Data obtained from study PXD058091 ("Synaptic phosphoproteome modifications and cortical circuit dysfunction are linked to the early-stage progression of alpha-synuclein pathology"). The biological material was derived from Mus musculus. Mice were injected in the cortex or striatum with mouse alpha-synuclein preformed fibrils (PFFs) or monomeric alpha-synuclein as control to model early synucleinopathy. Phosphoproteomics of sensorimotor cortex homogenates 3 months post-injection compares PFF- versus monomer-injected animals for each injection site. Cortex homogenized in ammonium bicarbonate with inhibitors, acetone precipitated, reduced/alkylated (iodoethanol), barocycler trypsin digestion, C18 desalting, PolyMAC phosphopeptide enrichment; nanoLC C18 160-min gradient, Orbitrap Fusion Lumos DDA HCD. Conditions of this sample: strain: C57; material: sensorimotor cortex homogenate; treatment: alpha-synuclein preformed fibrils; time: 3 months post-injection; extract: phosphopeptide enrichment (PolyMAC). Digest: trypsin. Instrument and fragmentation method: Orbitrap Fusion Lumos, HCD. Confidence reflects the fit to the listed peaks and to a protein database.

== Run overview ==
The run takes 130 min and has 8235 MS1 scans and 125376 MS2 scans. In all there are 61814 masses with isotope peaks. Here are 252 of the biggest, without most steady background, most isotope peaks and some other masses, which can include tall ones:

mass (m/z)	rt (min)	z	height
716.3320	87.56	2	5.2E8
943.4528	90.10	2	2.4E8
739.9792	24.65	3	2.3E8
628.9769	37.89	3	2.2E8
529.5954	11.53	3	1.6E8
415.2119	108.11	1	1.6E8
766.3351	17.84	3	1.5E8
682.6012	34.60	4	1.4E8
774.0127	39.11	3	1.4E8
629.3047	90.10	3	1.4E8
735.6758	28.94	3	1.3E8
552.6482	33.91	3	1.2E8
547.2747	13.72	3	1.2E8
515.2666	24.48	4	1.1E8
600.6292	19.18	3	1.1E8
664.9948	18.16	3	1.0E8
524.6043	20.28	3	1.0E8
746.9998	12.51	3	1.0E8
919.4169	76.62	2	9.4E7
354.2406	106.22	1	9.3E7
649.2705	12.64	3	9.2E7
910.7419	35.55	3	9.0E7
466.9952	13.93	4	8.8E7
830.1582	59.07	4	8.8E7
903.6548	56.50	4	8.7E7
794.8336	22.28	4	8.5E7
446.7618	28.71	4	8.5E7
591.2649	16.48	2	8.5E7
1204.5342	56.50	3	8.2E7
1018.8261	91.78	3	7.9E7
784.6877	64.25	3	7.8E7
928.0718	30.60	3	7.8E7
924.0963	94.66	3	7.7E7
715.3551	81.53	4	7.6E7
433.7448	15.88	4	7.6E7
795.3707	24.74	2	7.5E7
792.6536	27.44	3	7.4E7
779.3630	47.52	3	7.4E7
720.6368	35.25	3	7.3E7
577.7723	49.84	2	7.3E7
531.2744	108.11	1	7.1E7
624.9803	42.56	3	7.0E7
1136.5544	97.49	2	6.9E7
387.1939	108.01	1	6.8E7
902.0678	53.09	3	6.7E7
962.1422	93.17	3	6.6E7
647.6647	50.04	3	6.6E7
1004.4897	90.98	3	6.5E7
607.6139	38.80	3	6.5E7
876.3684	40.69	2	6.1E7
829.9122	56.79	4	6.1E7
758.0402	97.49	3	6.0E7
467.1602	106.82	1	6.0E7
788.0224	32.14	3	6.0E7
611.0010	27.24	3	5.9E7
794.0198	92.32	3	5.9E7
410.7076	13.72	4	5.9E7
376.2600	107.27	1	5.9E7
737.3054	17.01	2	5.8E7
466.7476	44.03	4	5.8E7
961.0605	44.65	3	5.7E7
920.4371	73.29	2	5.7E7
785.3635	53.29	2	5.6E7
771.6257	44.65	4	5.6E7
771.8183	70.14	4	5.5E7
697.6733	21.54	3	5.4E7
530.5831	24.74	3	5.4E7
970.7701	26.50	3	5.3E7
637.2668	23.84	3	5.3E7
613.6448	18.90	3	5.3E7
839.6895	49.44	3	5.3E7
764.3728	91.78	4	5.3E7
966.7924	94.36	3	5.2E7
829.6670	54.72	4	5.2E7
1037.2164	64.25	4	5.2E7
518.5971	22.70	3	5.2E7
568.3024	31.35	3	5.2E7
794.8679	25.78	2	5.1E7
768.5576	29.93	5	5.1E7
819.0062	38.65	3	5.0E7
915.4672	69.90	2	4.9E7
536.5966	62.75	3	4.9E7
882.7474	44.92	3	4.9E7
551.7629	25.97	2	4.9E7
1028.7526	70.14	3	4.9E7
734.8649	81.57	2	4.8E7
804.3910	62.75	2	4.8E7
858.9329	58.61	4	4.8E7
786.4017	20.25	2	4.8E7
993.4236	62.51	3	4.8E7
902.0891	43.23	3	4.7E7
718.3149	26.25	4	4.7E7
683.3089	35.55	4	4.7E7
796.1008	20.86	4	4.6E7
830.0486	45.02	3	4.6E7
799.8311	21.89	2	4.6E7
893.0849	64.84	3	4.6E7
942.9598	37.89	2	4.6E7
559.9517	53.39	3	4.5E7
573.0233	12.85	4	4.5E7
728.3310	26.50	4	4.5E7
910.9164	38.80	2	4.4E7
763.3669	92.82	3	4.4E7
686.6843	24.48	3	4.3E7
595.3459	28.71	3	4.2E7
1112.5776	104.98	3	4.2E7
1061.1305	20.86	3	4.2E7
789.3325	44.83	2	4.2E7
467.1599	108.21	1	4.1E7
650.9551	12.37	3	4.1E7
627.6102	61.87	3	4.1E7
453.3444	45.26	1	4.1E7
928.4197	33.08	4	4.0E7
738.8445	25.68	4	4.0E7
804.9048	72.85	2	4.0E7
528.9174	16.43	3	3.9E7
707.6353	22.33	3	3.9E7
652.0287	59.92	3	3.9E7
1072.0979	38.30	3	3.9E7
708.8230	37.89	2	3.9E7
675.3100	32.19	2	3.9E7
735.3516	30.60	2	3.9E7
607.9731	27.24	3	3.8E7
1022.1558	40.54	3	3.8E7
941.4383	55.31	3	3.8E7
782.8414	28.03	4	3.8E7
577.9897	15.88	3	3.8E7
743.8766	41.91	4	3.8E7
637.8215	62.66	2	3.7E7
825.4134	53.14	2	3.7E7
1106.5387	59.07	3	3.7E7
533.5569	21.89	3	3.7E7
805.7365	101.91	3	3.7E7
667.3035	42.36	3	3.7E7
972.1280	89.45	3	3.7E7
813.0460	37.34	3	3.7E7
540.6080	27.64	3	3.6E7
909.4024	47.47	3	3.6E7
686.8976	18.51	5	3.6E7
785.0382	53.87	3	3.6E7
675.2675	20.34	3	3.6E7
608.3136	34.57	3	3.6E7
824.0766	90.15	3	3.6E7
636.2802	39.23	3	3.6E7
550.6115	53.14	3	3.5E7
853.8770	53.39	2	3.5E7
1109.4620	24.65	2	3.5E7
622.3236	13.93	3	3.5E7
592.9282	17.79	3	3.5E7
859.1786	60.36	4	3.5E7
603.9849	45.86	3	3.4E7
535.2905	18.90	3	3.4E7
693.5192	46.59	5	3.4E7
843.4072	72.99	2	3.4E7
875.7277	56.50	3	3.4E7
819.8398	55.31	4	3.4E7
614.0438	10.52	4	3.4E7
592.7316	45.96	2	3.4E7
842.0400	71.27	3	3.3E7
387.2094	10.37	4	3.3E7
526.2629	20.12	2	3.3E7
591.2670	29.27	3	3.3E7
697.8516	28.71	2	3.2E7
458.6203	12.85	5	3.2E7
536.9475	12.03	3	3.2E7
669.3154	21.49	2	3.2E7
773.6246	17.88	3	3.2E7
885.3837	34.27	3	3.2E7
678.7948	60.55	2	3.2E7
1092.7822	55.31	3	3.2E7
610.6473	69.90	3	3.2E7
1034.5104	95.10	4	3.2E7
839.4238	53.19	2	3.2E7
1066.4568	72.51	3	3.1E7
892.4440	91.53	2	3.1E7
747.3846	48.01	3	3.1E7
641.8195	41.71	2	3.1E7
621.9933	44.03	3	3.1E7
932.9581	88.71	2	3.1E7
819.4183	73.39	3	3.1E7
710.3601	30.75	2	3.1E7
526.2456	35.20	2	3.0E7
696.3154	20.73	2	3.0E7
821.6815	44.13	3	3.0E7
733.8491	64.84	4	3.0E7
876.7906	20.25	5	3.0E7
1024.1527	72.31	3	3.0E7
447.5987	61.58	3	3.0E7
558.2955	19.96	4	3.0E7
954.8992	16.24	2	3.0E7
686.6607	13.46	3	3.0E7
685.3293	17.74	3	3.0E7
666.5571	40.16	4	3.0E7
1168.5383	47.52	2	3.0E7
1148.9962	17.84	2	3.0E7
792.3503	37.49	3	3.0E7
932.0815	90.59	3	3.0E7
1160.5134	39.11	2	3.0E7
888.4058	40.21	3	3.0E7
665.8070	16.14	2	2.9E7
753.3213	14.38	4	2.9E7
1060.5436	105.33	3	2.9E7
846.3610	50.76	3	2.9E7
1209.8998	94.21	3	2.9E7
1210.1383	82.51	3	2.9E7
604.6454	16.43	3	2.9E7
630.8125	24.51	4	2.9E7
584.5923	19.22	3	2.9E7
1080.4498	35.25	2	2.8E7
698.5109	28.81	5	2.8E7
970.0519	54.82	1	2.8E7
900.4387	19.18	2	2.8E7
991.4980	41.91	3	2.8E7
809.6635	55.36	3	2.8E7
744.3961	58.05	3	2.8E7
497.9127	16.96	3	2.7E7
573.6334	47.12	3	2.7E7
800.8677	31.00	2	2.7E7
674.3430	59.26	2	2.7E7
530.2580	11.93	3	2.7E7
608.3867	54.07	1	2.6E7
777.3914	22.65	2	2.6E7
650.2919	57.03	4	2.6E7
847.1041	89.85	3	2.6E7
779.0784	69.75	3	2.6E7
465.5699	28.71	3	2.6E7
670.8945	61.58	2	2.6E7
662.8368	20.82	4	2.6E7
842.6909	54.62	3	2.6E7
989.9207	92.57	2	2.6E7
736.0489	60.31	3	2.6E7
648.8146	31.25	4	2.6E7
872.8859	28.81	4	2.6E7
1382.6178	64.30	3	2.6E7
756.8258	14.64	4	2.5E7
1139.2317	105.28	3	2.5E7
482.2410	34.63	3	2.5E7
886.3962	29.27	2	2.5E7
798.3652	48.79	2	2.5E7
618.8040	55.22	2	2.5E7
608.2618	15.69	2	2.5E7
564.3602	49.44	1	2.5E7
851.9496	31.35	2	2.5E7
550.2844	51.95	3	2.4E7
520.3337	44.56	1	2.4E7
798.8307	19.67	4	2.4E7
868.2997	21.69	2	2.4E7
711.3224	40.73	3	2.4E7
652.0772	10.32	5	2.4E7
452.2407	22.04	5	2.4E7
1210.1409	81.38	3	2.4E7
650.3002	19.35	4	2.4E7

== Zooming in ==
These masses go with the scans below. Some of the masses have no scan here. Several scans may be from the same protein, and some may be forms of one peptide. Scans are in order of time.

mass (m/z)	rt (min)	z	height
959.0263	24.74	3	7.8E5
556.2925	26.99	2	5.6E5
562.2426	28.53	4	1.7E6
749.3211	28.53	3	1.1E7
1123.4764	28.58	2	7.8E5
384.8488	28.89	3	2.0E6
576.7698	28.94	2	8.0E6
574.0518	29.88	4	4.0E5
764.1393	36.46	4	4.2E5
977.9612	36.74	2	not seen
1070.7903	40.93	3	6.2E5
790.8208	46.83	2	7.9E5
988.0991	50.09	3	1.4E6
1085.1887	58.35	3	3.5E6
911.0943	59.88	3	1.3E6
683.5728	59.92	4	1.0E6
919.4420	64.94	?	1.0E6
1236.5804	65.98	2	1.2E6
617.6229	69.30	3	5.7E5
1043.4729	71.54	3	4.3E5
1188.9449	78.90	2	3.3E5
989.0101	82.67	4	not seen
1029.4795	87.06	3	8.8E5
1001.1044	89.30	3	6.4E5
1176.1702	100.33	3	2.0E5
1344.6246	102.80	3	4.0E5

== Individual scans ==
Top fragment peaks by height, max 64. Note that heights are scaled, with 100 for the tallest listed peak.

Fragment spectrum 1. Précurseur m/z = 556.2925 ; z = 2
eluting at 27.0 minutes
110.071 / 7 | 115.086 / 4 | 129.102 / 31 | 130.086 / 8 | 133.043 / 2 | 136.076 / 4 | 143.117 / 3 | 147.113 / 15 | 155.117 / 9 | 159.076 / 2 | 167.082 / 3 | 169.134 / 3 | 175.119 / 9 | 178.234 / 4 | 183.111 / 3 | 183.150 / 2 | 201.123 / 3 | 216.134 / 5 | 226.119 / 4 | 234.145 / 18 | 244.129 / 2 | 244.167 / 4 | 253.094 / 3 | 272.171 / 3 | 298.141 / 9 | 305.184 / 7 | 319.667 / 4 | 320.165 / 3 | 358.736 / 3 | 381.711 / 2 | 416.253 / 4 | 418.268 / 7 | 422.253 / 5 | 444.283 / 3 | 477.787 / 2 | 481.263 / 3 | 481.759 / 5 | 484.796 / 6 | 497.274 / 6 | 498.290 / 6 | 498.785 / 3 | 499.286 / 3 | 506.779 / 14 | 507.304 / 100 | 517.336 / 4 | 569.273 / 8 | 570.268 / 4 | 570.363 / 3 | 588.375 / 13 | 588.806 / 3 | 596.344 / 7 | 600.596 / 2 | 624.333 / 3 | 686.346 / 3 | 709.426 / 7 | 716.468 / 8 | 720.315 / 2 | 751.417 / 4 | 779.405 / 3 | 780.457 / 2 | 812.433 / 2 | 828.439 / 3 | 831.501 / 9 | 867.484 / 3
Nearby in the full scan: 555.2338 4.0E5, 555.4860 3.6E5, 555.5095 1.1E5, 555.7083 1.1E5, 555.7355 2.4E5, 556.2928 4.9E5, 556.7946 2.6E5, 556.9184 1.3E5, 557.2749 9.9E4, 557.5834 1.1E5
Match: S[Phospho]IDKAVLASK (confidence 0.99)
Protein: Disks large-associated protein 2 (Dlgap2, Q8BJ42)
Matched peaks: 129.102 y1-H2O, 130.086 y1-NH3, 147.113 y1, 159.076 internal AS, 183.111 b2-H3PO4, 216.134 y2-H2O, 234.145 y2, 244.129 internal DK, 253.094 a2, 298.141 b3-H3PO4, 305.184 y3, 358.736 y7(2+), 416.253 y8(2+), 418.268 y4, 497.274 b5-H3PO4, 507.304 prec-H3PO4(2+), 517.336 y5, 570.363 y6-H2O, 588.375 y6, 596.344 b6-H3PO4, 709.426 b7-H3PO4, 716.468 y7, 780.457 b8-H3PO4, 831.501 y8, 867.484 b9-H3PO4

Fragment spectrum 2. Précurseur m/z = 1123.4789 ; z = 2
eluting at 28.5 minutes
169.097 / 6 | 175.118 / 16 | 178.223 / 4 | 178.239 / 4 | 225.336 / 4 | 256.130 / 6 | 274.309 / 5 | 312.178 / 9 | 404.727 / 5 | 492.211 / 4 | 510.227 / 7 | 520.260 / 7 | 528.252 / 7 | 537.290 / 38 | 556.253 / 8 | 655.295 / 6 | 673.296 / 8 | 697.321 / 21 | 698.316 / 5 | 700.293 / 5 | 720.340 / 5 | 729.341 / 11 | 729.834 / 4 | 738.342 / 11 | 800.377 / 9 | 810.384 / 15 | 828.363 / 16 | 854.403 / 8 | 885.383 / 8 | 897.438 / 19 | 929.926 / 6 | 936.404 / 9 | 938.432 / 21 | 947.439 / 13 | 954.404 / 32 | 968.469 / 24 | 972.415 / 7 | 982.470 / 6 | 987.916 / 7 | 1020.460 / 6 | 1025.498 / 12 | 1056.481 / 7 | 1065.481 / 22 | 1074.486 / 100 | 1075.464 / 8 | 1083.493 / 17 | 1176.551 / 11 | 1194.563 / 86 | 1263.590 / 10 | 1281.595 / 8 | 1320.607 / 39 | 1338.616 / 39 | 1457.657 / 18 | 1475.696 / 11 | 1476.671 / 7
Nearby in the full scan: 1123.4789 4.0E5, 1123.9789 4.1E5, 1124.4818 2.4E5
Match: AGGSPASYHGS[Phospho]PEASLC[Carbamidomethyl]PQHR (confidence 0.95)
Protein: MKIAA1065 protein (Epn2, Q69ZS5)
Matched peaks: 169.097 internal PA, 175.118 y1, 256.130 internal SPA, 312.178 y2, 510.227 b7-H2O, 520.260 y4-NH3, 537.290 y4, 556.253 internal PASYH, 673.296 b8-H2O, 697.321 y5, 729.341 y13-H3PO4(2+), 828.363 b9, 885.383 b10, 897.438 y7, 938.432 y17-H3PO4(2+), 954.404 b11-H3PO4, 968.469 y8, 1074.486 prec-H3PO4(2+), 1176.551 y10-H2O, 1194.563 y10, 1263.590 y11-H3PO4, 1320.607 y12-H3PO4, 1457.657 y13-H3PO4

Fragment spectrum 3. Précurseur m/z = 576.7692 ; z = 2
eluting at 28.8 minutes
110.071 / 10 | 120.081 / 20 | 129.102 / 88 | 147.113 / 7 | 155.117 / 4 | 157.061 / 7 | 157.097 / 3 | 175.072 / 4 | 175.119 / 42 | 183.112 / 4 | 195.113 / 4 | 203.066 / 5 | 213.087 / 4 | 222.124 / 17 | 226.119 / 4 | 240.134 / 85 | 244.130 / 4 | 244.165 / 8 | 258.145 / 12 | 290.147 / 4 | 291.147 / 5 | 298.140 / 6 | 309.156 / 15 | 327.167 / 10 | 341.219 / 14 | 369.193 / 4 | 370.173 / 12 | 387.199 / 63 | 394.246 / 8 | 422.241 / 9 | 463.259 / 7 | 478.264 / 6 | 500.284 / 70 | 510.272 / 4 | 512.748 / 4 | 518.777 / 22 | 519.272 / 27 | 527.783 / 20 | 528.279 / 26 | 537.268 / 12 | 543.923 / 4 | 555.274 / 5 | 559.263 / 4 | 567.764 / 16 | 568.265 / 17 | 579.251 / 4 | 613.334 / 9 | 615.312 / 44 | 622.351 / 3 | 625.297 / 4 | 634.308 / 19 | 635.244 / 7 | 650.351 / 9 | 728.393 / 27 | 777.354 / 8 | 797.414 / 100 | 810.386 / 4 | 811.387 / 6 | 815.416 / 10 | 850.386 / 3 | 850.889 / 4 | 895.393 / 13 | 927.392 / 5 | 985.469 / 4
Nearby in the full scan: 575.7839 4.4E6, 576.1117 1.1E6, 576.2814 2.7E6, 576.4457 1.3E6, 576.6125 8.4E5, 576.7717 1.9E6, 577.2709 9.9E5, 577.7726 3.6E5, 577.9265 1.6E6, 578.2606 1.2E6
Match: EKS[Phospho]LDLPDR (confidence 0.99)
Protein: Disks large-associated protein 2 (Dlgap2, Q8BJ42)
Matched peaks: 175.119 y1, 213.087 internal PD, 240.134 b2-H2O, 258.145 b2, 290.147 y2, 327.167 b3-H3PO4, 370.173 y3-NH3, 387.199 y3, 463.259 y8-H3PO4(2+), 500.284 y4, 527.783 prec-H3PO4(2+), 555.274 b5-H3PO4, 567.764 prec-H2O(2+), 568.265 prec-H2O(2+)+i, 615.312 y5, 635.244 b5-H2O, 728.393 y6, 797.414 y7-H3PO4, 895.393 y7

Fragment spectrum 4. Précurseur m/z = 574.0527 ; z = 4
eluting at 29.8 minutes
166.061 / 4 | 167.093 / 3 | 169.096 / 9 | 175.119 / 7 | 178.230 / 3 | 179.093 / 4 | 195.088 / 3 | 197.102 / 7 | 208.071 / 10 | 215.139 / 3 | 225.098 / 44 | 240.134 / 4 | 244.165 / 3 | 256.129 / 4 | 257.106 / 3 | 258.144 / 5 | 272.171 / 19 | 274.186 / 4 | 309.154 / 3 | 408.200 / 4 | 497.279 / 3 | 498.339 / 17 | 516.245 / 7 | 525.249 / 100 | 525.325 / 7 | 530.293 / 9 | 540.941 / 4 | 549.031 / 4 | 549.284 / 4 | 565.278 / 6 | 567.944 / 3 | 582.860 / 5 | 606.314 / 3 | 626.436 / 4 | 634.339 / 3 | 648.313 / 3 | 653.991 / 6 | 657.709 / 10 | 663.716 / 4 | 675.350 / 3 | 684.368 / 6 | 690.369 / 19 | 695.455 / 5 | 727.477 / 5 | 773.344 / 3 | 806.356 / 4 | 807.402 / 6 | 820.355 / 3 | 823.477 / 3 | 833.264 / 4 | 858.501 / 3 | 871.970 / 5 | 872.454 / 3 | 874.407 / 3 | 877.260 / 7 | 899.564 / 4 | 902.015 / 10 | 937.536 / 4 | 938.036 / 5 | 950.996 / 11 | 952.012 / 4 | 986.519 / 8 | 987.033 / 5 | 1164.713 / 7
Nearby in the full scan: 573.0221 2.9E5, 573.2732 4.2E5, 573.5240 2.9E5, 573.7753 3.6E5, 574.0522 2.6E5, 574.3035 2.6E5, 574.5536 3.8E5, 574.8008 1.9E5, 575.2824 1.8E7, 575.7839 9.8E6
Match: SHPASASAPRS[Phospho]PPAATTKPLLR (confidence 0.75) / SHPASAS[Phospho]APRSPPAATTKPLLR (confidence 0.20)
The fragments leave the site open.
Protein: Membrane progesterone receptor epsilon (Paqr9, Q6TCG2)
Matched peaks for the leading candidate: 175.119 y1, 197.102 a2, 225.098 b2, 240.134 internal PAA, 256.129 internal PAS, 498.339 y4, 525.325 y10-H2O(2+), 582.860 y11(2+), 626.436 y5, 634.339 y18(3+), 690.369 y20(3+), 727.477 y6, 858.501 y17-H3PO4(2+), 871.970 y16(2+), 899.564 y8, 902.015 y18-H3PO4(2+), 937.536 y19-H3PO4(2+), 938.036 y19-H3PO4(2+)+i, 950.996 y18(2+), 986.519 y19(2+), 1164.713 y11

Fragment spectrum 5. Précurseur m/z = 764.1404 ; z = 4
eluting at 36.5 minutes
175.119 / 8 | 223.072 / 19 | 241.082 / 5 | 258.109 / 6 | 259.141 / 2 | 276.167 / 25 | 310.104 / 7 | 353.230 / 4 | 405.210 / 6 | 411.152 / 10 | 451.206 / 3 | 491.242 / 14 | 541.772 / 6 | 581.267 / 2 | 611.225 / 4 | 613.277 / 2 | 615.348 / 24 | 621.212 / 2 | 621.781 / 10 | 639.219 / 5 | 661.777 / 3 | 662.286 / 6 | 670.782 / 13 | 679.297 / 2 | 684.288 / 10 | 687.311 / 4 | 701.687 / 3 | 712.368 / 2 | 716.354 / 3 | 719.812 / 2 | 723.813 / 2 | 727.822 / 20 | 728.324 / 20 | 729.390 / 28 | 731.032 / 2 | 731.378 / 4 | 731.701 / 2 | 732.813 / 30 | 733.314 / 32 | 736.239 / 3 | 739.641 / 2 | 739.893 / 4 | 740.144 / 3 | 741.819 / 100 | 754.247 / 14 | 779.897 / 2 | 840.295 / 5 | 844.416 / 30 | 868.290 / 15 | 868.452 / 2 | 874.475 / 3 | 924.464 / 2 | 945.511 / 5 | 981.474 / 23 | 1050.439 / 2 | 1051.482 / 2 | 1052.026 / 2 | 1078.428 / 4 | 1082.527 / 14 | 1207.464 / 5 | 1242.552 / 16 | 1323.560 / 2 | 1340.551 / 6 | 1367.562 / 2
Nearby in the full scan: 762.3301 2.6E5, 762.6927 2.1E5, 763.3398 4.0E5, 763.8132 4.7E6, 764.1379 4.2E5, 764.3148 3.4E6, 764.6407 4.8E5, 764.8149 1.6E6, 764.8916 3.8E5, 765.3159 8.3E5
Match: LRT[Phospho]PPPPLPHAHTPNQHHAASINSLNR (confidence 0.40) / LRTPPPPLPHAHT[Phospho]PNQHHAASINSLNR (confidence 0.15) / other (confidence 0.45)
The fragments leave the site open.
Protein: Teneurin-4 (Tenm4, Q3UHK6), if the peptide is right
Matched peaks for the leading candidate: 175.119 y1, 353.230 b3-H3PO4, 451.206 b3, 739.641 prec-H3PO4(4+), 739.893 prec-H3PO4(4+)+i, 740.144 prec-H3PO4(4+)+2i, 779.897 y14(2+), 868.452 y24(3+), 874.475 y8, 945.511 y9

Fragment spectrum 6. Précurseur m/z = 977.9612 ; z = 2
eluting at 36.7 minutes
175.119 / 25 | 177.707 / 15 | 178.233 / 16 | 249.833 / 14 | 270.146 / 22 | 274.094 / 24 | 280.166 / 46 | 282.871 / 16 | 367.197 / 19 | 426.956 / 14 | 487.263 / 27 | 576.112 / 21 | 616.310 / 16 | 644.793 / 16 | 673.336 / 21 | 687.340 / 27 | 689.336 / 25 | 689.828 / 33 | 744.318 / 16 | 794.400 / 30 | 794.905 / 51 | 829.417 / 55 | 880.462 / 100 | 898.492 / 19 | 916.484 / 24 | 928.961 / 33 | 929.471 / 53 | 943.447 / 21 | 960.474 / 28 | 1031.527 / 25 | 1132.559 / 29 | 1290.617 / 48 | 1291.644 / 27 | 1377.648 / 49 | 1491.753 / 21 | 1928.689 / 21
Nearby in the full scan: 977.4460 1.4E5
Match: SLS[Phospho]PLSGTTDTKAESPAGR (confidence 0.90) / S[Phospho]LSPLSGTTDTKAESPAGR (confidence 0.10)
The fragments leave the site open.
Protein: Apoptotic chromatin condensation inducer in the nucleus (Acin1, Q9JIX8)
Matched peaks for the leading candidate: 175.119 y1, 270.146 b3-H3PO4, 367.197 b4-H3PO4, 487.263 y5, 616.310 y6, 687.340 y7, 689.336 y14(2+), 794.400 y16(2+), 794.905 y16(2+)+i, 916.484 y9, 928.961 prec-H3PO4(2+), 929.471 prec-H3PO4(2+)+i, 1132.559 y11, 1290.617 y13, 1377.648 y14

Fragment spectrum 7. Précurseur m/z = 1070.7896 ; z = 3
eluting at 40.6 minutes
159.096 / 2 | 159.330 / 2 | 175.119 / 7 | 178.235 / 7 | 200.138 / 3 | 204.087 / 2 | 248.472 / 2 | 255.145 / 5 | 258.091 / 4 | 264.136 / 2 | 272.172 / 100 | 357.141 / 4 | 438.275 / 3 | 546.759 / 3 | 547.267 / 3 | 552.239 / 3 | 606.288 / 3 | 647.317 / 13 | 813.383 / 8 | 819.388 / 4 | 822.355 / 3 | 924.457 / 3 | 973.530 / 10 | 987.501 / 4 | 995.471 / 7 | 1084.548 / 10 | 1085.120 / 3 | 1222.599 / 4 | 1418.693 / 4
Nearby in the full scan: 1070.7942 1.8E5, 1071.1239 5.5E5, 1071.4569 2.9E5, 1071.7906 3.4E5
Match: AAKPC[Carbamidomethyl]PTEAS[Phospho]PPAASPSGDSS[Phospho]PPATAPYDPR (confidence 0.40) / AAKPC[Carbamidomethyl]PTEAS[Phospho]PPAAS[Phospho]PSGDSSPPATAPYDPR (confidence 0.10) / AAKPC[Carbamidomethyl]PTEAS[Phospho]PPAASPSGDS[Phospho]SPPATAPYDPR (confidence 0.10) / AAKPC[Carbamidomethyl]PTEAS[Phospho]PPAASPS[Phospho]GDSSPPATAPYDPR (confidence 0.05) / other (confidence 0.35)
The fragments leave the site open.
Protein: Zinc finger CCCH domain-containing protein 4 (Zc3h4, Q6ZPZ3), if the peptide is right
Matched peaks for the leading candidate: 175.119 y1, 200.138 internal AK, 255.145 y2-NH3, 258.091 internal PC[Carbamidomethyl], 272.172 y2, 357.141 internal PSGD, 546.759 b11-H3PO4(2+), 647.317 y5, 819.388 y7, 987.501 y9, 995.471 b10-H3PO4, 1084.548 y10, 1418.693 b15-H3PO4

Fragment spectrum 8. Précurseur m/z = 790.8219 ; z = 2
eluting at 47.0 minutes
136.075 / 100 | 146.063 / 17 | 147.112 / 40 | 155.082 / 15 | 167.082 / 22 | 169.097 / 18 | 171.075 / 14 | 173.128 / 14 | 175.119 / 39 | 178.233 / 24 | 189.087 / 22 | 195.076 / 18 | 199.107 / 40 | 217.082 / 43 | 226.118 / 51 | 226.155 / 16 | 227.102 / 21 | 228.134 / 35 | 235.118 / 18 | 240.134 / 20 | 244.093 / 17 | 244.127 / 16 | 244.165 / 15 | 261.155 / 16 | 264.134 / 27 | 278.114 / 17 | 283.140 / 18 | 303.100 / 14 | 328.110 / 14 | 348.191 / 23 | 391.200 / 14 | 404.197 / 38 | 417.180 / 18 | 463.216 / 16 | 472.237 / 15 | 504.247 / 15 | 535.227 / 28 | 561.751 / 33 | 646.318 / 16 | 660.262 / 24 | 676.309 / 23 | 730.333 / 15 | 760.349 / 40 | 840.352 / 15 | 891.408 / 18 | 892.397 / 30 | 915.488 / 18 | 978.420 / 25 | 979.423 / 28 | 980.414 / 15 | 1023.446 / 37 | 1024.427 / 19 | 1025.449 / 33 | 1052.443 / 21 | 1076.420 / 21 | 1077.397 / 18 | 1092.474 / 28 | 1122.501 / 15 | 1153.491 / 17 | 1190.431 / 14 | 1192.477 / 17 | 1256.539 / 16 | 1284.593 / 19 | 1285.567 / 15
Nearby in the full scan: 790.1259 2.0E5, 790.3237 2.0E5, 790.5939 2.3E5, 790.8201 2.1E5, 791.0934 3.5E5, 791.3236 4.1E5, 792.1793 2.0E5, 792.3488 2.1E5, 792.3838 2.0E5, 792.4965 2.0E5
Match: GGLYNSMDS[Phospho]LDSNK (confidence 0.90) / GGLYNS[Phospho]MDSLDSNK (confidence 0.10)
The fragments leave the site open.
Protein: Disks large-associated protein 2 (Dlgap2, Q8BJ42)
Matched peaks for the leading candidate: 136.075 Imm-Y, 147.112 y1, 228.134 b3, 244.127 y2-NH3, 261.155 y2, 348.191 y3, 391.200 b4, 463.216 y4, 760.349 y7-H3PO4, 978.420 y9-H3PO4, 979.423 y9-H3PO4+i, 1092.474 y10-H3PO4, 1190.431 y10

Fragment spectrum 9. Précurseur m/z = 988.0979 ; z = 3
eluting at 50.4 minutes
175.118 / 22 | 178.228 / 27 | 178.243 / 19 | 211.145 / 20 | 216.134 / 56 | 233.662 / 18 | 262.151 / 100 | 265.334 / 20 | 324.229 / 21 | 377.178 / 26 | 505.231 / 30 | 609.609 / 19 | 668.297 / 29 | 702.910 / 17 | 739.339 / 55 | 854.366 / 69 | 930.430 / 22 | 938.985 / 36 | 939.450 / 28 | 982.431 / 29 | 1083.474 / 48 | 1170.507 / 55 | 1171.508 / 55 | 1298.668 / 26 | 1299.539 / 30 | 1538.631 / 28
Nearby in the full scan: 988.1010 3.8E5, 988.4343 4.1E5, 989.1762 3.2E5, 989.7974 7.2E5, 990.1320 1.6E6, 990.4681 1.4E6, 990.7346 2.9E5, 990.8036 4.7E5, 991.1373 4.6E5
Match: T[Phospho]TS[Phospho]KPLISVTAQSSTESTQDAYQDSR isolated at M+1 (confidence 0.05) / T[Phospho]TSKPLIS[Phospho]VTAQSSTESTQDAYQDSR isolated at M+1 (confidence 0.05) / T[Phospho]TSKPLISVTAQS[Phospho]STESTQDAYQDSR isolated at M+1 (confidence 0.05) / TTS[Phospho]KPLIS[Phospho]VTAQSSTESTQDAYQDSR isolated at M+1 (confidence 0.05) / other (confidence 0.80)
The fragments leave the site open.
Protein: Disks large-associated protein 2 (Dlgap2, Q8BJ42), if the peptide is right
Matched peaks for the leading candidate: 175.118 y1, 211.145 internal PL, 262.151 y2, 324.229 internal PLI, 377.178 y3, 505.231 y4, 668.297 y5, 739.339 y6, 854.366 y7, 982.431 y8, 1083.474 y9, 1170.507 y10, 1171.508 b10-NH3, 1299.539 y11

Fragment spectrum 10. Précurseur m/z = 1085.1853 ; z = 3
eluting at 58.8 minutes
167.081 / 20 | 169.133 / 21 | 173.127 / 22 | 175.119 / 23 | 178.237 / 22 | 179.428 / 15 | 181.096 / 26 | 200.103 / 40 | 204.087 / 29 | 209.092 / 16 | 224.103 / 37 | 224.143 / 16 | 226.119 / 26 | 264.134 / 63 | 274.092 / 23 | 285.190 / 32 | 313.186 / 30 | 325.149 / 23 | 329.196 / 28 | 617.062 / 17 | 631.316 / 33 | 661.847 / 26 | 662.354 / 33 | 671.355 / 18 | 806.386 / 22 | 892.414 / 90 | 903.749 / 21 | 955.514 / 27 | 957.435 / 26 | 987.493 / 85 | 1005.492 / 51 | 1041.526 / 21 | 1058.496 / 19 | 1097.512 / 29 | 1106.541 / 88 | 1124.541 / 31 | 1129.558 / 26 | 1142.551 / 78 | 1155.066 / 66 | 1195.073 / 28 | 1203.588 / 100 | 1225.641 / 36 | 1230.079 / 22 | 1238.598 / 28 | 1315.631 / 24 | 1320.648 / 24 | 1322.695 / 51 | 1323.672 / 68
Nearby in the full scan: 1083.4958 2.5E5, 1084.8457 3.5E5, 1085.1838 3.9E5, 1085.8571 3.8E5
Match: none found

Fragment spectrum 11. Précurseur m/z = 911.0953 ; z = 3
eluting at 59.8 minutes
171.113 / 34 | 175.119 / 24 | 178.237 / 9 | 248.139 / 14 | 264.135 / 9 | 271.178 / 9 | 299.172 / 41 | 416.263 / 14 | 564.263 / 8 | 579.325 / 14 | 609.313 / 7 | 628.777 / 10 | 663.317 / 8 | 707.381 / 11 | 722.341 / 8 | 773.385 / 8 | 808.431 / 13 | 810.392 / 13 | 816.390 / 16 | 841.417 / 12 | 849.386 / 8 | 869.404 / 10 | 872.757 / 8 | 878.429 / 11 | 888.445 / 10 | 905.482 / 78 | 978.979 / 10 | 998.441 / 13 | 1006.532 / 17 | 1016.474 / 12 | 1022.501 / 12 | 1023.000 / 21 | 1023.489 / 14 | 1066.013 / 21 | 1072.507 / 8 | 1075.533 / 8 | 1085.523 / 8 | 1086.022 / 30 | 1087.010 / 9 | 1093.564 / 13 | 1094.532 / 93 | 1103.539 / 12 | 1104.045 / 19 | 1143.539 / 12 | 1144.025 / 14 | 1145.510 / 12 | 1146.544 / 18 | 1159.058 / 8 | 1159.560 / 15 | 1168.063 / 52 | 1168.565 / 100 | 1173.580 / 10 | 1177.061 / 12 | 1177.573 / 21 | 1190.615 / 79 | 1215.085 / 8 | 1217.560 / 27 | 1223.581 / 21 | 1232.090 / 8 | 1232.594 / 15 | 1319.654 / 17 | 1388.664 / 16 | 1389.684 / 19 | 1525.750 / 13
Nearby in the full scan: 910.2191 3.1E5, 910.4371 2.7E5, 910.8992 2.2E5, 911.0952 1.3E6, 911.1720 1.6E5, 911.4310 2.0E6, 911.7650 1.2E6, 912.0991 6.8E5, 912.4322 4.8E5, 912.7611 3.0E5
Match: GLQFGSSFQRHS[Phospho]EPSTPTQYGALR (confidence 0.95)
Protein: Disks large-associated protein 2 (Dlgap2, Q8BJ42)
Matched peaks: 171.113 b2, 175.119 y1, 271.178 a3, 299.172 b3, 416.263 y4, 579.325 y5, 707.381 y6, 722.341 b13-H3PO4(2+), 808.431 y7, 841.417 y15-H3PO4(2+), 878.429 prec-H3PO4(3+), 905.482 y8, 978.979 y17-H3PO4(2+), 1006.532 y9, 1022.501 y18-H3PO4(2+), 1023.000 y18-H3PO4(2+)+i, 1066.013 y19-H3PO4(2+), 1093.564 y10, 1094.532 y20-H3PO4(2+), 1168.063 y21-H3PO4(2+), 1168.565 y21-H3PO4(2+)+i, 1173.580 y11-NH3, 1190.615 y11, 1232.090 y22-H3PO4(2+), 1232.594 y22-H3PO4(2+)+i, 1319.654 y12, 1525.750 y14-H3PO4

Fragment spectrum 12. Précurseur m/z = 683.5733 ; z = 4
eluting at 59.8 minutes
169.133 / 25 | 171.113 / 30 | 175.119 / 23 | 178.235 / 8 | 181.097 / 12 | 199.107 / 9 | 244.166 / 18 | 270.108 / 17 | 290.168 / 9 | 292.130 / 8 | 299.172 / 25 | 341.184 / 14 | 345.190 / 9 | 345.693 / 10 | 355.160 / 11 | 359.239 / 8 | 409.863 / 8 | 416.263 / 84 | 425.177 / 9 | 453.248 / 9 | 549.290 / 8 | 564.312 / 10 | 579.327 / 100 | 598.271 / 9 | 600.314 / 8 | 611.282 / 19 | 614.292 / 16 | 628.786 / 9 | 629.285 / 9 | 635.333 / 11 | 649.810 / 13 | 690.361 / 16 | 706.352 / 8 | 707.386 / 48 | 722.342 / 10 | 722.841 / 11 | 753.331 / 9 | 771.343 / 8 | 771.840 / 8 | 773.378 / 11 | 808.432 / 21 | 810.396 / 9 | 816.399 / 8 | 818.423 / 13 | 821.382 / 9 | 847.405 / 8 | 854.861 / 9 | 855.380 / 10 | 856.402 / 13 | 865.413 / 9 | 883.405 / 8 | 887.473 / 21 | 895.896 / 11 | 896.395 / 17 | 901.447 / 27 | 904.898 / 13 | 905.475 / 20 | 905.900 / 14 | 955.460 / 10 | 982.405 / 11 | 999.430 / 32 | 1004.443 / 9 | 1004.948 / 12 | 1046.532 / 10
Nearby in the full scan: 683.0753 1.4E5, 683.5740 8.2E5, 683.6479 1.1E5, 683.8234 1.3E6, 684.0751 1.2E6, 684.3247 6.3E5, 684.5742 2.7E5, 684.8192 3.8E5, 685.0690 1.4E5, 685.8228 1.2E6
Match: GLQFGS[Phospho]SFQRHSEPSTPTQYGALR (confidence 0.30) / GLQFGSS[Phospho]FQRHSEPSTPTQYGALR (confidence 0.30) / GLQFGSSFQRHS[Phospho]EPSTPTQYGALR (confidence 0.25) / other (confidence 0.15)
The fragments leave the site open.
Protein: Disks large-associated protein 2 (Dlgap2, Q8BJ42)
Matched peaks for the leading candidate: 171.113 b2, 175.119 y1, 181.097 internal TP-H2O, 199.107 internal TP, 290.168 y5(2+), 292.130 internal QY, 299.172 b3, 359.239 y3, 416.263 y4, 453.248 y8(2+), 579.327 y5, 690.361 y6-NH3, 707.386 y6, 722.342 b13-H3PO4(2+), 722.841 b13-H3PO4(2+)+i, 771.343 b13(2+), 771.840 b13(2+)+i, 808.432 y7, 854.861 b15-NH3(2+), 887.473 y8-H2O, 904.898 b16-H2O(2+), 905.475 y8, 1004.443 b18-NH3(2+), 1004.948 b18-NH3(2+)+i

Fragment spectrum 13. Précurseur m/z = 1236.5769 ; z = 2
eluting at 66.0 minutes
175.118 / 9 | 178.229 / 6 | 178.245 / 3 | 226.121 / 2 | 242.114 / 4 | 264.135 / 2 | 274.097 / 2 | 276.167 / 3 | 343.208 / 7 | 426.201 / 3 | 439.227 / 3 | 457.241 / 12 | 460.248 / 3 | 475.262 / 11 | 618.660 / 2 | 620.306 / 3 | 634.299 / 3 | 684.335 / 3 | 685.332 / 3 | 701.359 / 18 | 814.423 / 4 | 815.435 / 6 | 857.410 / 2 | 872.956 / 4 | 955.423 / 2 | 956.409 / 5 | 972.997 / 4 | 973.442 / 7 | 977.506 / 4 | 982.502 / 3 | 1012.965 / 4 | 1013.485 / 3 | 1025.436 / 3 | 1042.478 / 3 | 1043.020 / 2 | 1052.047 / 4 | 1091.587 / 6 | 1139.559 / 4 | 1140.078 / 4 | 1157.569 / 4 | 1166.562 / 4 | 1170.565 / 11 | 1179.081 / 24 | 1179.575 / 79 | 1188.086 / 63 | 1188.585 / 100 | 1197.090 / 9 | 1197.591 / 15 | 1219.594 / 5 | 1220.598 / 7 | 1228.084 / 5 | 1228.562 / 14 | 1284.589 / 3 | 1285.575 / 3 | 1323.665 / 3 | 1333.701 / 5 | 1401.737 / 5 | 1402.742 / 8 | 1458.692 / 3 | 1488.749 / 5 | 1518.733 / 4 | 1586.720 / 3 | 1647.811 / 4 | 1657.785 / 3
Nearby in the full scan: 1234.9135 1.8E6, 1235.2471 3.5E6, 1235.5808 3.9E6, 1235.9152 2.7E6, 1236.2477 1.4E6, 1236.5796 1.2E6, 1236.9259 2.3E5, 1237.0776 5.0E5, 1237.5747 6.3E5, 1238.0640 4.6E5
Match: QNSATERADS[Phospho]IEIYIPEAQTR (confidence 0.90)
Protein: Disks large-associated protein 2 (Dlgap2, Q8BJ42)
Matched peaks: 175.118 y1, 276.167 y2, 475.262 y4, 684.335 y6-NH3, 701.359 y6, 955.423 b9-H2O, 956.409 b9-NH3, 973.442 b9, 977.506 y8, 1284.589 b12-H3PO4, 1401.737 y12-H3PO4, 1402.742 y12-H3PO4+i

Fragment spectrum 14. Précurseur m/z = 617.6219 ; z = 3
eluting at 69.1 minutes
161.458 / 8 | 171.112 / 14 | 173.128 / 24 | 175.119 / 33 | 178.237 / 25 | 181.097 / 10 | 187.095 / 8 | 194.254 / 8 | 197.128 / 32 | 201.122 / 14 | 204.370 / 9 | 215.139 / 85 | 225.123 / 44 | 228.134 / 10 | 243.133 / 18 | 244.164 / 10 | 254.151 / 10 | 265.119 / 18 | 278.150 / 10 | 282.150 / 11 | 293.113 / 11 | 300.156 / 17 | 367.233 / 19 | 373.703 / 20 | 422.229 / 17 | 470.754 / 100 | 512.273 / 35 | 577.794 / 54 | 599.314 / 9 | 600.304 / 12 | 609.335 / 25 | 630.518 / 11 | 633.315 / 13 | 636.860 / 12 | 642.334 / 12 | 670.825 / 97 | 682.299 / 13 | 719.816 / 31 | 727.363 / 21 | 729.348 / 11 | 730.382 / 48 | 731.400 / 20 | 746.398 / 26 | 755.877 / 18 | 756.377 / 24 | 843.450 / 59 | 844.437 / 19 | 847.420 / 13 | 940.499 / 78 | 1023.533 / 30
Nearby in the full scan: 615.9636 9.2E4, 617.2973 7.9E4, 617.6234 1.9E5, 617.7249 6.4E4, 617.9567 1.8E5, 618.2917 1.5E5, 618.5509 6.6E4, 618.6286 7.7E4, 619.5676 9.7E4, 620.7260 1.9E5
Match: ELGLGEMT[Phospho]PPHGTLYR (confidence 0.99)
Protein: Teneurin-4 (Tenm4, Q3UHK6)
Matched peaks: 171.112 internal LG, 175.119 y1, 215.139 a2, 225.123 b2-H2O, 228.134 internal GLG, 243.133 b2, 282.150 b3-H2O, 300.156 b3, 373.703 y6(2+), 422.229 y7(2+), 470.754 y8(2+), 512.273 y9-H3PO4(2+), 577.794 y10-H3PO4(2+), 599.314 b6, 609.335 y5, 670.825 y12-H3PO4(2+), 682.299 y11-H2O(2+), 719.816 y12(2+), 727.363 y13-H3PO4(2+), 746.398 y6, 755.877 y14-H3PO4(2+), 756.377 y14-H3PO4(2+)+i, 843.450 y7, 940.499 y8, 1023.533 y9-H3PO4

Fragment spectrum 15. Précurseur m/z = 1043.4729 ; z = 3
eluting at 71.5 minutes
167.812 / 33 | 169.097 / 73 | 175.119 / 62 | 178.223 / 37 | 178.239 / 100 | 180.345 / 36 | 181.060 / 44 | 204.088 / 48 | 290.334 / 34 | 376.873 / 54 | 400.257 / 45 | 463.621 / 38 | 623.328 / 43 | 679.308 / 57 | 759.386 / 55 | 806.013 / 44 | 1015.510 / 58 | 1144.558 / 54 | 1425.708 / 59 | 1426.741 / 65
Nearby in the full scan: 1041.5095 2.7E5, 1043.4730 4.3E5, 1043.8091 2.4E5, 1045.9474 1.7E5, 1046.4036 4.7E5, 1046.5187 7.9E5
Match: ASLKEDS[Phospho]TQEDVTSMPALENAATEEVGPK isolated at M+1 (confidence 0.20) / AS[Phospho]LKEDSTQEDVTSMPALENAATEEVGPK isolated at M+1 (confidence 0.15) / ASLKEDST[Phospho]QEDVTSMPALENAATEEVGPK isolated at M+1 (confidence 0.15) / other (confidence 0.50)
The fragments leave the site open.
Protein: Trafficking protein particle complex subunit 12 (Trappc12, Q8K2L8), if the peptide is right
Matched peaks for the leading candidate: 400.257 b4, 759.386 y7, 1015.510 y10, 1144.558 y11, 1425.708 y14

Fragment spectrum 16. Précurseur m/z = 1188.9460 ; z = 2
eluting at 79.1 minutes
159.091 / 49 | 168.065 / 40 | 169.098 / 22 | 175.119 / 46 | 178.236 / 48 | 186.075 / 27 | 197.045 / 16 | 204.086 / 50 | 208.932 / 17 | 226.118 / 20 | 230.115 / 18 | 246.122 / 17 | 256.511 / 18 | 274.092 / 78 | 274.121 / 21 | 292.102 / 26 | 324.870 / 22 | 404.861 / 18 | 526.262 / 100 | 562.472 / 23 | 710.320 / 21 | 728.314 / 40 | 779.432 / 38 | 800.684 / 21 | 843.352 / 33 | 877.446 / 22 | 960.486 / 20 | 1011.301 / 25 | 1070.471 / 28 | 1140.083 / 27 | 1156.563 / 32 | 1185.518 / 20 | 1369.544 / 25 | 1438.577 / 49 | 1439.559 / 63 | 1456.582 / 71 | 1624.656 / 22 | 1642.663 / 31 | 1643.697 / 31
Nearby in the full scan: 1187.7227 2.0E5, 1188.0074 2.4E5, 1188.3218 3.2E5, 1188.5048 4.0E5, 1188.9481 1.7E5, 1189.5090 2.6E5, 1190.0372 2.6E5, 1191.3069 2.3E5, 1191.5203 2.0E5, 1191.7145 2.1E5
Match: SGMSSWWSS[Phospho]DDNLDSDSTYR isolated at M+1 (confidence 0.80) / SGMSSWWS[Phospho]SDDNLDSDSTYR isolated at M+1 (confidence 0.05)
The fragments leave the site open.
Protein: Disks large-associated protein 2 (Dlgap2, Q8BJ42)
Matched peaks for the leading candidate: 159.091 Imm-W, 175.119 y1, 526.262 y4, 710.320 y6-H2O, 728.314 y6, 843.352 y7, 1070.471 y9, 1185.518 y10, 1369.544 y12-H3PO4, 1456.582 y13-H3PO4, 1642.663 y14-H3PO4

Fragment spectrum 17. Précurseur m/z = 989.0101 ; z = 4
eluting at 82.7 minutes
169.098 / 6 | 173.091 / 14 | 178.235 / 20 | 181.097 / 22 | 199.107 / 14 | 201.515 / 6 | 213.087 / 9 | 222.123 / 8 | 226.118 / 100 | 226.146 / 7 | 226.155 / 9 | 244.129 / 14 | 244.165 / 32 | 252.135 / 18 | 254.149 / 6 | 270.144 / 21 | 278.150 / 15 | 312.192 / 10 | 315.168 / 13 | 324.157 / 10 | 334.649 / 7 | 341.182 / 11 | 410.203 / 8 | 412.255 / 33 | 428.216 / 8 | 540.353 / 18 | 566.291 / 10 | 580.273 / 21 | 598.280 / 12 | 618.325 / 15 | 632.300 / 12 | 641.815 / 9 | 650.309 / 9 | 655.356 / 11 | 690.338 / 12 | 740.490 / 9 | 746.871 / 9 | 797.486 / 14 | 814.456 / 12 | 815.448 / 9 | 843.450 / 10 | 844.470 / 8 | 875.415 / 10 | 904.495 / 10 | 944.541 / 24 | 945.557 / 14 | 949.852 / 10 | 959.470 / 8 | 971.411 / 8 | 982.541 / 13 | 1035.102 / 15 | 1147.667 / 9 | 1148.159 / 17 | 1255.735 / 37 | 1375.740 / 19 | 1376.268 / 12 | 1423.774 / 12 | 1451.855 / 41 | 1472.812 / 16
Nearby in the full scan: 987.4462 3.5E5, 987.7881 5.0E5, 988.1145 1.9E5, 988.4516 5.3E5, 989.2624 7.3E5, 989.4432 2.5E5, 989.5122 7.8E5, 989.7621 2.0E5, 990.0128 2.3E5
Match: ATAAPTAASST[Phospho]PPPEGATPQPGVHNLPVPTLFGTVKPAPK (confidence 0.35) / ATAAPTAASS[Phospho]TPPPEGATPQPGVHNLPVPTLFGTVKPAPK (confidence 0.20) / ATAAPTAAS[Phospho]STPPPEGATPQPGVHNLPVPTLFGTVKPAPK (confidence 0.15) / ATAAPT[Phospho]AASSTPPPEGATPQPGVHNLPVPTLFGTVKPAPK (confidence 0.10) / other (confidence 0.20)
The fragments leave the site open.
Protein: Zinc finger CCCH domain-containing protein 4 (Zc3h4, Q6ZPZ3)
Matched peaks for the leading candidate: 169.098 internal AP, 173.091 b2, 181.097 internal PT-H2O, 199.107 internal PT, 226.118 b3-H2O, 226.155 y2-H2O, 244.129 b3, 244.165 y2, 252.135 internal APT-H2O, 254.149 internal PGV, 270.144 internal APT, 312.192 internal PTL, 315.168 b4, 324.157 internal PPE, 341.182 internal TAAP, 412.255 y4, 428.216 internal PTAAS, 540.353 y5, 566.291 b7-H2O, 797.486 y8, 944.541 y9, 1035.102 y20(2+), 1147.667 y22(2+), 1255.735 y12, 1423.774 y28(2+), 1451.855 y14

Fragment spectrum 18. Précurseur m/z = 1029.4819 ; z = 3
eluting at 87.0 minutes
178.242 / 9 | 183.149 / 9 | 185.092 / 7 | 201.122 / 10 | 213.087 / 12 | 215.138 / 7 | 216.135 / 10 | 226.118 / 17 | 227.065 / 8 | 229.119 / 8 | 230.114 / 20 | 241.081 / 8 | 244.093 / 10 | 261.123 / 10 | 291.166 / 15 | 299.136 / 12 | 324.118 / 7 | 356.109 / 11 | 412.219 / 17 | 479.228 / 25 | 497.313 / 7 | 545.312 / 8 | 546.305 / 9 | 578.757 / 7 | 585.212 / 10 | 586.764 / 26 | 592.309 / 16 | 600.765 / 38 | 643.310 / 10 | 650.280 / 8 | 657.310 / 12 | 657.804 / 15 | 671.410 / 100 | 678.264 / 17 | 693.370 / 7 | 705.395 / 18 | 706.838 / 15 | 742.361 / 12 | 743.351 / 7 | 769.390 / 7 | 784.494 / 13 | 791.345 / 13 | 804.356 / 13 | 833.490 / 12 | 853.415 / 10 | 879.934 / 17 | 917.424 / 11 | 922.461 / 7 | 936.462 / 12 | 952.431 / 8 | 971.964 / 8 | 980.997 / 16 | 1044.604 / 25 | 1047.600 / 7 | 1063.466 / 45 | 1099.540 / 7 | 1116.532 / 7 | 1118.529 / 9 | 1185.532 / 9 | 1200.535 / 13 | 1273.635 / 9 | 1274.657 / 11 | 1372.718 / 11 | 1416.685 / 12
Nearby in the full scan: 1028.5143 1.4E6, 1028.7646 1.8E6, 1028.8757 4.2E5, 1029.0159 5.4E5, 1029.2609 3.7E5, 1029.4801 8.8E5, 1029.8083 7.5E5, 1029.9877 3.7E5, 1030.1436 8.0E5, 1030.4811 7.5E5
Match: no reliable match

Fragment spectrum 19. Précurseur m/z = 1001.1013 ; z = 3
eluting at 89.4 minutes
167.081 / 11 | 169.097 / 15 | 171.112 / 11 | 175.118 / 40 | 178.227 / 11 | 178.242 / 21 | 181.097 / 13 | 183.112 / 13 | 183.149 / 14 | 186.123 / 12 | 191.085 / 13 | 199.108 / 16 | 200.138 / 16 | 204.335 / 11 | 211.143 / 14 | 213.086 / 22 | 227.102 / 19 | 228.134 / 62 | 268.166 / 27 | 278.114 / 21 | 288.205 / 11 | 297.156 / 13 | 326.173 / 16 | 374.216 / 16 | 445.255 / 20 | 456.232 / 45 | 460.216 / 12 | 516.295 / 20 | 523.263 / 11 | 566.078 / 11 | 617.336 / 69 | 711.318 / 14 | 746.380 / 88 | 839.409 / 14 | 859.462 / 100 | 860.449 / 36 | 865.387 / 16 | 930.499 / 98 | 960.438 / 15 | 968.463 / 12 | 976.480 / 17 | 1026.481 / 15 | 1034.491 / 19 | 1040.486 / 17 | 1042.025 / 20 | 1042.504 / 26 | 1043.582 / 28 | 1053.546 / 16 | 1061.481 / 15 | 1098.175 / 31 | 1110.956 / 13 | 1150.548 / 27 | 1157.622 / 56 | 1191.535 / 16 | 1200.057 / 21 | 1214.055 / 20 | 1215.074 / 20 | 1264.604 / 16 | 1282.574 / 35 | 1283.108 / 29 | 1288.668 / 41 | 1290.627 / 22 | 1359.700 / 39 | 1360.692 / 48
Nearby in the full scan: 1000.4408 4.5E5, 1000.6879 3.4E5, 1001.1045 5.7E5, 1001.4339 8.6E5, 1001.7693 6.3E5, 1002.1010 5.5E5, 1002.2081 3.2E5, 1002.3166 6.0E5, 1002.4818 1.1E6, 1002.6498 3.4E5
Match: GGLYNS[Phospho]MDSLDS[Phospho]NKAMNLALETAAAQR (confidence 0.45) / GGLYNS[Phospho]MDS[Phospho]LDSNKAMNLALETAAAQR (confidence 0.40) / GGLYNSMDS[Phospho]LDS[Phospho]NKAMNLALETAAAQR (confidence 0.05)
The fragments leave the site open.
Protein: Disks large-associated protein 2 (Dlgap2, Q8BJ42)
Matched peaks for the leading candidate: 171.112 internal GL, 175.118 y1, 200.138 a3, 228.134 b3, 278.114 internal YN, 374.216 y3, 445.255 y4, 516.295 y5, 617.336 y6, 746.380 y7, 859.462 y8, 930.499 y9, 1042.504 y19(2+), 1043.582 y10, 1157.622 y11, 1288.668 y12, 1359.700 y13, 1360.692 y13+i

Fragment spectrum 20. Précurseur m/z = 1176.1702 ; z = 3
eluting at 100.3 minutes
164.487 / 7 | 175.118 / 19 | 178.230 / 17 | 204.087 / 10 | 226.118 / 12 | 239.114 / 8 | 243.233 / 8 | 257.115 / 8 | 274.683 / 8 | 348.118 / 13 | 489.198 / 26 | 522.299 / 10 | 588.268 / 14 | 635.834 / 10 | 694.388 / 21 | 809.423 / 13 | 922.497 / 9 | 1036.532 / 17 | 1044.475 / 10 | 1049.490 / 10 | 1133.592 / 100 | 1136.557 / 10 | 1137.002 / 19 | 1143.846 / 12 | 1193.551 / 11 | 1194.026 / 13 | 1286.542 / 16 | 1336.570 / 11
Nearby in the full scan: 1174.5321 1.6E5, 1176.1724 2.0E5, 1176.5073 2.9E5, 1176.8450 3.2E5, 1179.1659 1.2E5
Match: [Acetyl]-VDYS[Phospho]VWDHIEVSDDEDETHPNIDTASLFR (confidence 0.75) / [Acetyl]-VDYSVWDHIEVS[Phospho]DDEDETHPNIDTASLFR (confidence 0.10) / other (confidence 0.15)
The fragments leave the site open.
Protein: Hsp90 co-chaperone Cdc37 (Cdc37, Q61081)
Matched peaks for the leading candidate: 175.118 y1, 239.114 internal TH, 257.115 b2, 489.198 b4-H3PO4, 522.299 y4, 588.268 b5-H3PO4, 635.834 y11(2+), 694.388 y6, 809.423 y7, 922.497 y8, 1036.532 y9, 1133.592 y10, 1137.002 y20-NH3(2+), 1193.551 y21-NH3(2+)

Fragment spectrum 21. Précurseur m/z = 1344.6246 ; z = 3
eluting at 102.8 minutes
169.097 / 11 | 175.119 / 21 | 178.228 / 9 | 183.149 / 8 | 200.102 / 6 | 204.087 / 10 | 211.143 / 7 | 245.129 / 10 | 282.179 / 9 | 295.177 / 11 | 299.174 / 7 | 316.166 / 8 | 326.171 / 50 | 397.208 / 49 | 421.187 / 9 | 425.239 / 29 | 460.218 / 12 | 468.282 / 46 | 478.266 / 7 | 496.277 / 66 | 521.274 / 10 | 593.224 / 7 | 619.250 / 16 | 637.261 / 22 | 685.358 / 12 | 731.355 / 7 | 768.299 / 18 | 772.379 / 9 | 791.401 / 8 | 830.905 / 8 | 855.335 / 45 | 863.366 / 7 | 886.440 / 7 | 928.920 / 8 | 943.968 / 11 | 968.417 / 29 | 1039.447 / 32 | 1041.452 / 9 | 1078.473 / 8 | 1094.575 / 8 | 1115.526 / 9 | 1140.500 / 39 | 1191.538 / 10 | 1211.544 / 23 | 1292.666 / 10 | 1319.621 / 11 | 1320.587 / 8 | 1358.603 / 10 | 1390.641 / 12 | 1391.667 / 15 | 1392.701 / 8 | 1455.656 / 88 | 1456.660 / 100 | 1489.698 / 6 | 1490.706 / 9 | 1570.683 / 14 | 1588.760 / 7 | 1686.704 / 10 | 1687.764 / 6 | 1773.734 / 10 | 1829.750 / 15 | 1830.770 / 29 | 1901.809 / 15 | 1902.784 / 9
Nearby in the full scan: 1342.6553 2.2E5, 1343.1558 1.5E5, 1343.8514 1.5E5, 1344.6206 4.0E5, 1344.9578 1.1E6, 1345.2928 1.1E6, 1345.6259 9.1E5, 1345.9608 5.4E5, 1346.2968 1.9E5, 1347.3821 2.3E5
Match: APLDVPES[Phospho]PKPFSQIQAVFAGSDDPFATALSMSEMDR (confidence 0.80) / APLDVPESPKPFS[Phospho]QIQAVFAGSDDPFATALSMSEMDR (confidence 0.15)
The fragments leave the site open.
Protein: Trafficking protein particle complex subunit 12 (Trappc12, Q8K2L8)
Matched peaks for the leading candidate: 169.097 b2, 175.119 y1, 183.149 internal PL-CO, 200.102 internal QA, 211.143 internal PL, 245.129 internal PF, 282.179 b3, 316.166 internal PFA, 326.171 internal PLD, 397.208 b4, 421.187 y3, 425.239 internal PLDV, 460.218 internal PFSQ, 468.282 a5, 478.266 b5-H2O, 496.277 b5, 619.250 y5-H2O, 637.261 y5, 768.299 y6, 791.401 b8-H3PO4, 855.335 y7, 968.417 y8, 1039.447 y9, 1140.500 y10, 1211.544 y11, 1358.603 y12, 1455.656 y13, 1456.660 y13+i, 1570.683 y14, 1829.750 y17

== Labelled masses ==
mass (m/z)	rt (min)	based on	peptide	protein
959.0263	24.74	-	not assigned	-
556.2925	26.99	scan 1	S[Phospho]IDKAVLASK	Dlgap2
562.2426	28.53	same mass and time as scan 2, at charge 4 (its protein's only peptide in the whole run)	AGGSPASYHGS[Phospho]PEASLC[Carbamidomethyl]PQHR	Epn2 (rests on one peptide)
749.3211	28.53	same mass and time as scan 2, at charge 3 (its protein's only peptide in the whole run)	AGGSPASYHGS[Phospho]PEASLC[Carbamidomethyl]PQHR	Epn2 (rests on one peptide)
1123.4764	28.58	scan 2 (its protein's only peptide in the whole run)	AGGSPASYHGS[Phospho]PEASLC[Carbamidomethyl]PQHR	Epn2 (rests on one peptide)
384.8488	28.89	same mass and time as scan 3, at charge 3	EKS[Phospho]LDLPDR	Dlgap2
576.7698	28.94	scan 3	EKS[Phospho]LDLPDR	Dlgap2
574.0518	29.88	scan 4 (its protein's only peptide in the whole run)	SHPASASAPRS[Phospho]PPAATTKPLLR (site uncertain)	Paqr9 (rests on one peptide)
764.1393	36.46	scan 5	LRT[Phospho]PPPPLPHAHTPNQHHAASINSLNR (only a guess)	Tenm4, if the peptide is right
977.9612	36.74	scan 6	SLS[Phospho]PLSGTTDTKAESPAGR (site uncertain)	Acin1
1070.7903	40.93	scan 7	AAKPC[Carbamidomethyl]PTEAS[Phospho]PPAASPSGDSS[Phospho]PPATAPYDPR (only a guess)	Zc3h4, if the peptide is right
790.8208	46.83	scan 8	GGLYNSMDS[Phospho]LDSNK (site uncertain)	Dlgap2
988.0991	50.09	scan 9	T[Phospho]TS[Phospho]KPLISVTAQSSTESTQDAYQDSR isolated at M+1 (only a guess)	Dlgap2, if the peptide is right
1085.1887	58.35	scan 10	not assigned	-
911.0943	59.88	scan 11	GLQFGSSFQRHS[Phospho]EPSTPTQYGALR	Dlgap2
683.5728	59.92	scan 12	GLQFGS[Phospho]SFQRHSEPSTPTQYGALR (site uncertain)	Dlgap2
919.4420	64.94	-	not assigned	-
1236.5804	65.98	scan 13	QNSATERADS[Phospho]IEIYIPEAQTR	Dlgap2
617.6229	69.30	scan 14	ELGLGEMT[Phospho]PPHGTLYR	Tenm4
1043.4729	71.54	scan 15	ASLKEDS[Phospho]TQEDVTSMPALENAATEEVGPK isolated at M+1 (only a guess)	Trappc12, if the peptide is right
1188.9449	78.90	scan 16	SGMSSWWSS[Phospho]DDNLDSDSTYR isolated at M+1 (site uncertain)	Dlgap2
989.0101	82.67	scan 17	ATAAPTAASST[Phospho]PPPEGATPQPGVHNLPVPTLFGTVKPAPK (site uncertain)	Zc3h4
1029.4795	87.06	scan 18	not assigned	-
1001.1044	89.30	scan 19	GGLYNS[Phospho]MDSLDS[Phospho]NKAMNLALETAAAQR (site uncertain)	Dlgap2
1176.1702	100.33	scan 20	[Acetyl]-VDYS[Phospho]VWDHIEVSDDEDETHPNIDTASLFR (site uncertain)	Cdc37
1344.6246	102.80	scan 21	APLDVPES[Phospho]PKPFSQIQAVFAGSDDPFATALSMSEMDR (site uncertain)	Trappc12

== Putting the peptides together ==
- Scans 1, 3, 8, 11, 12, 13, 16 and 19: 7 peptides of Disks large-associated protein 2 (Dlgap2, Q8BJ42). These scans cover residues 294-313, 662-688, 700-709, 800-823, 1010-1018 and 1038-1058 of its 1059 residues. Scan 9 may belong here too.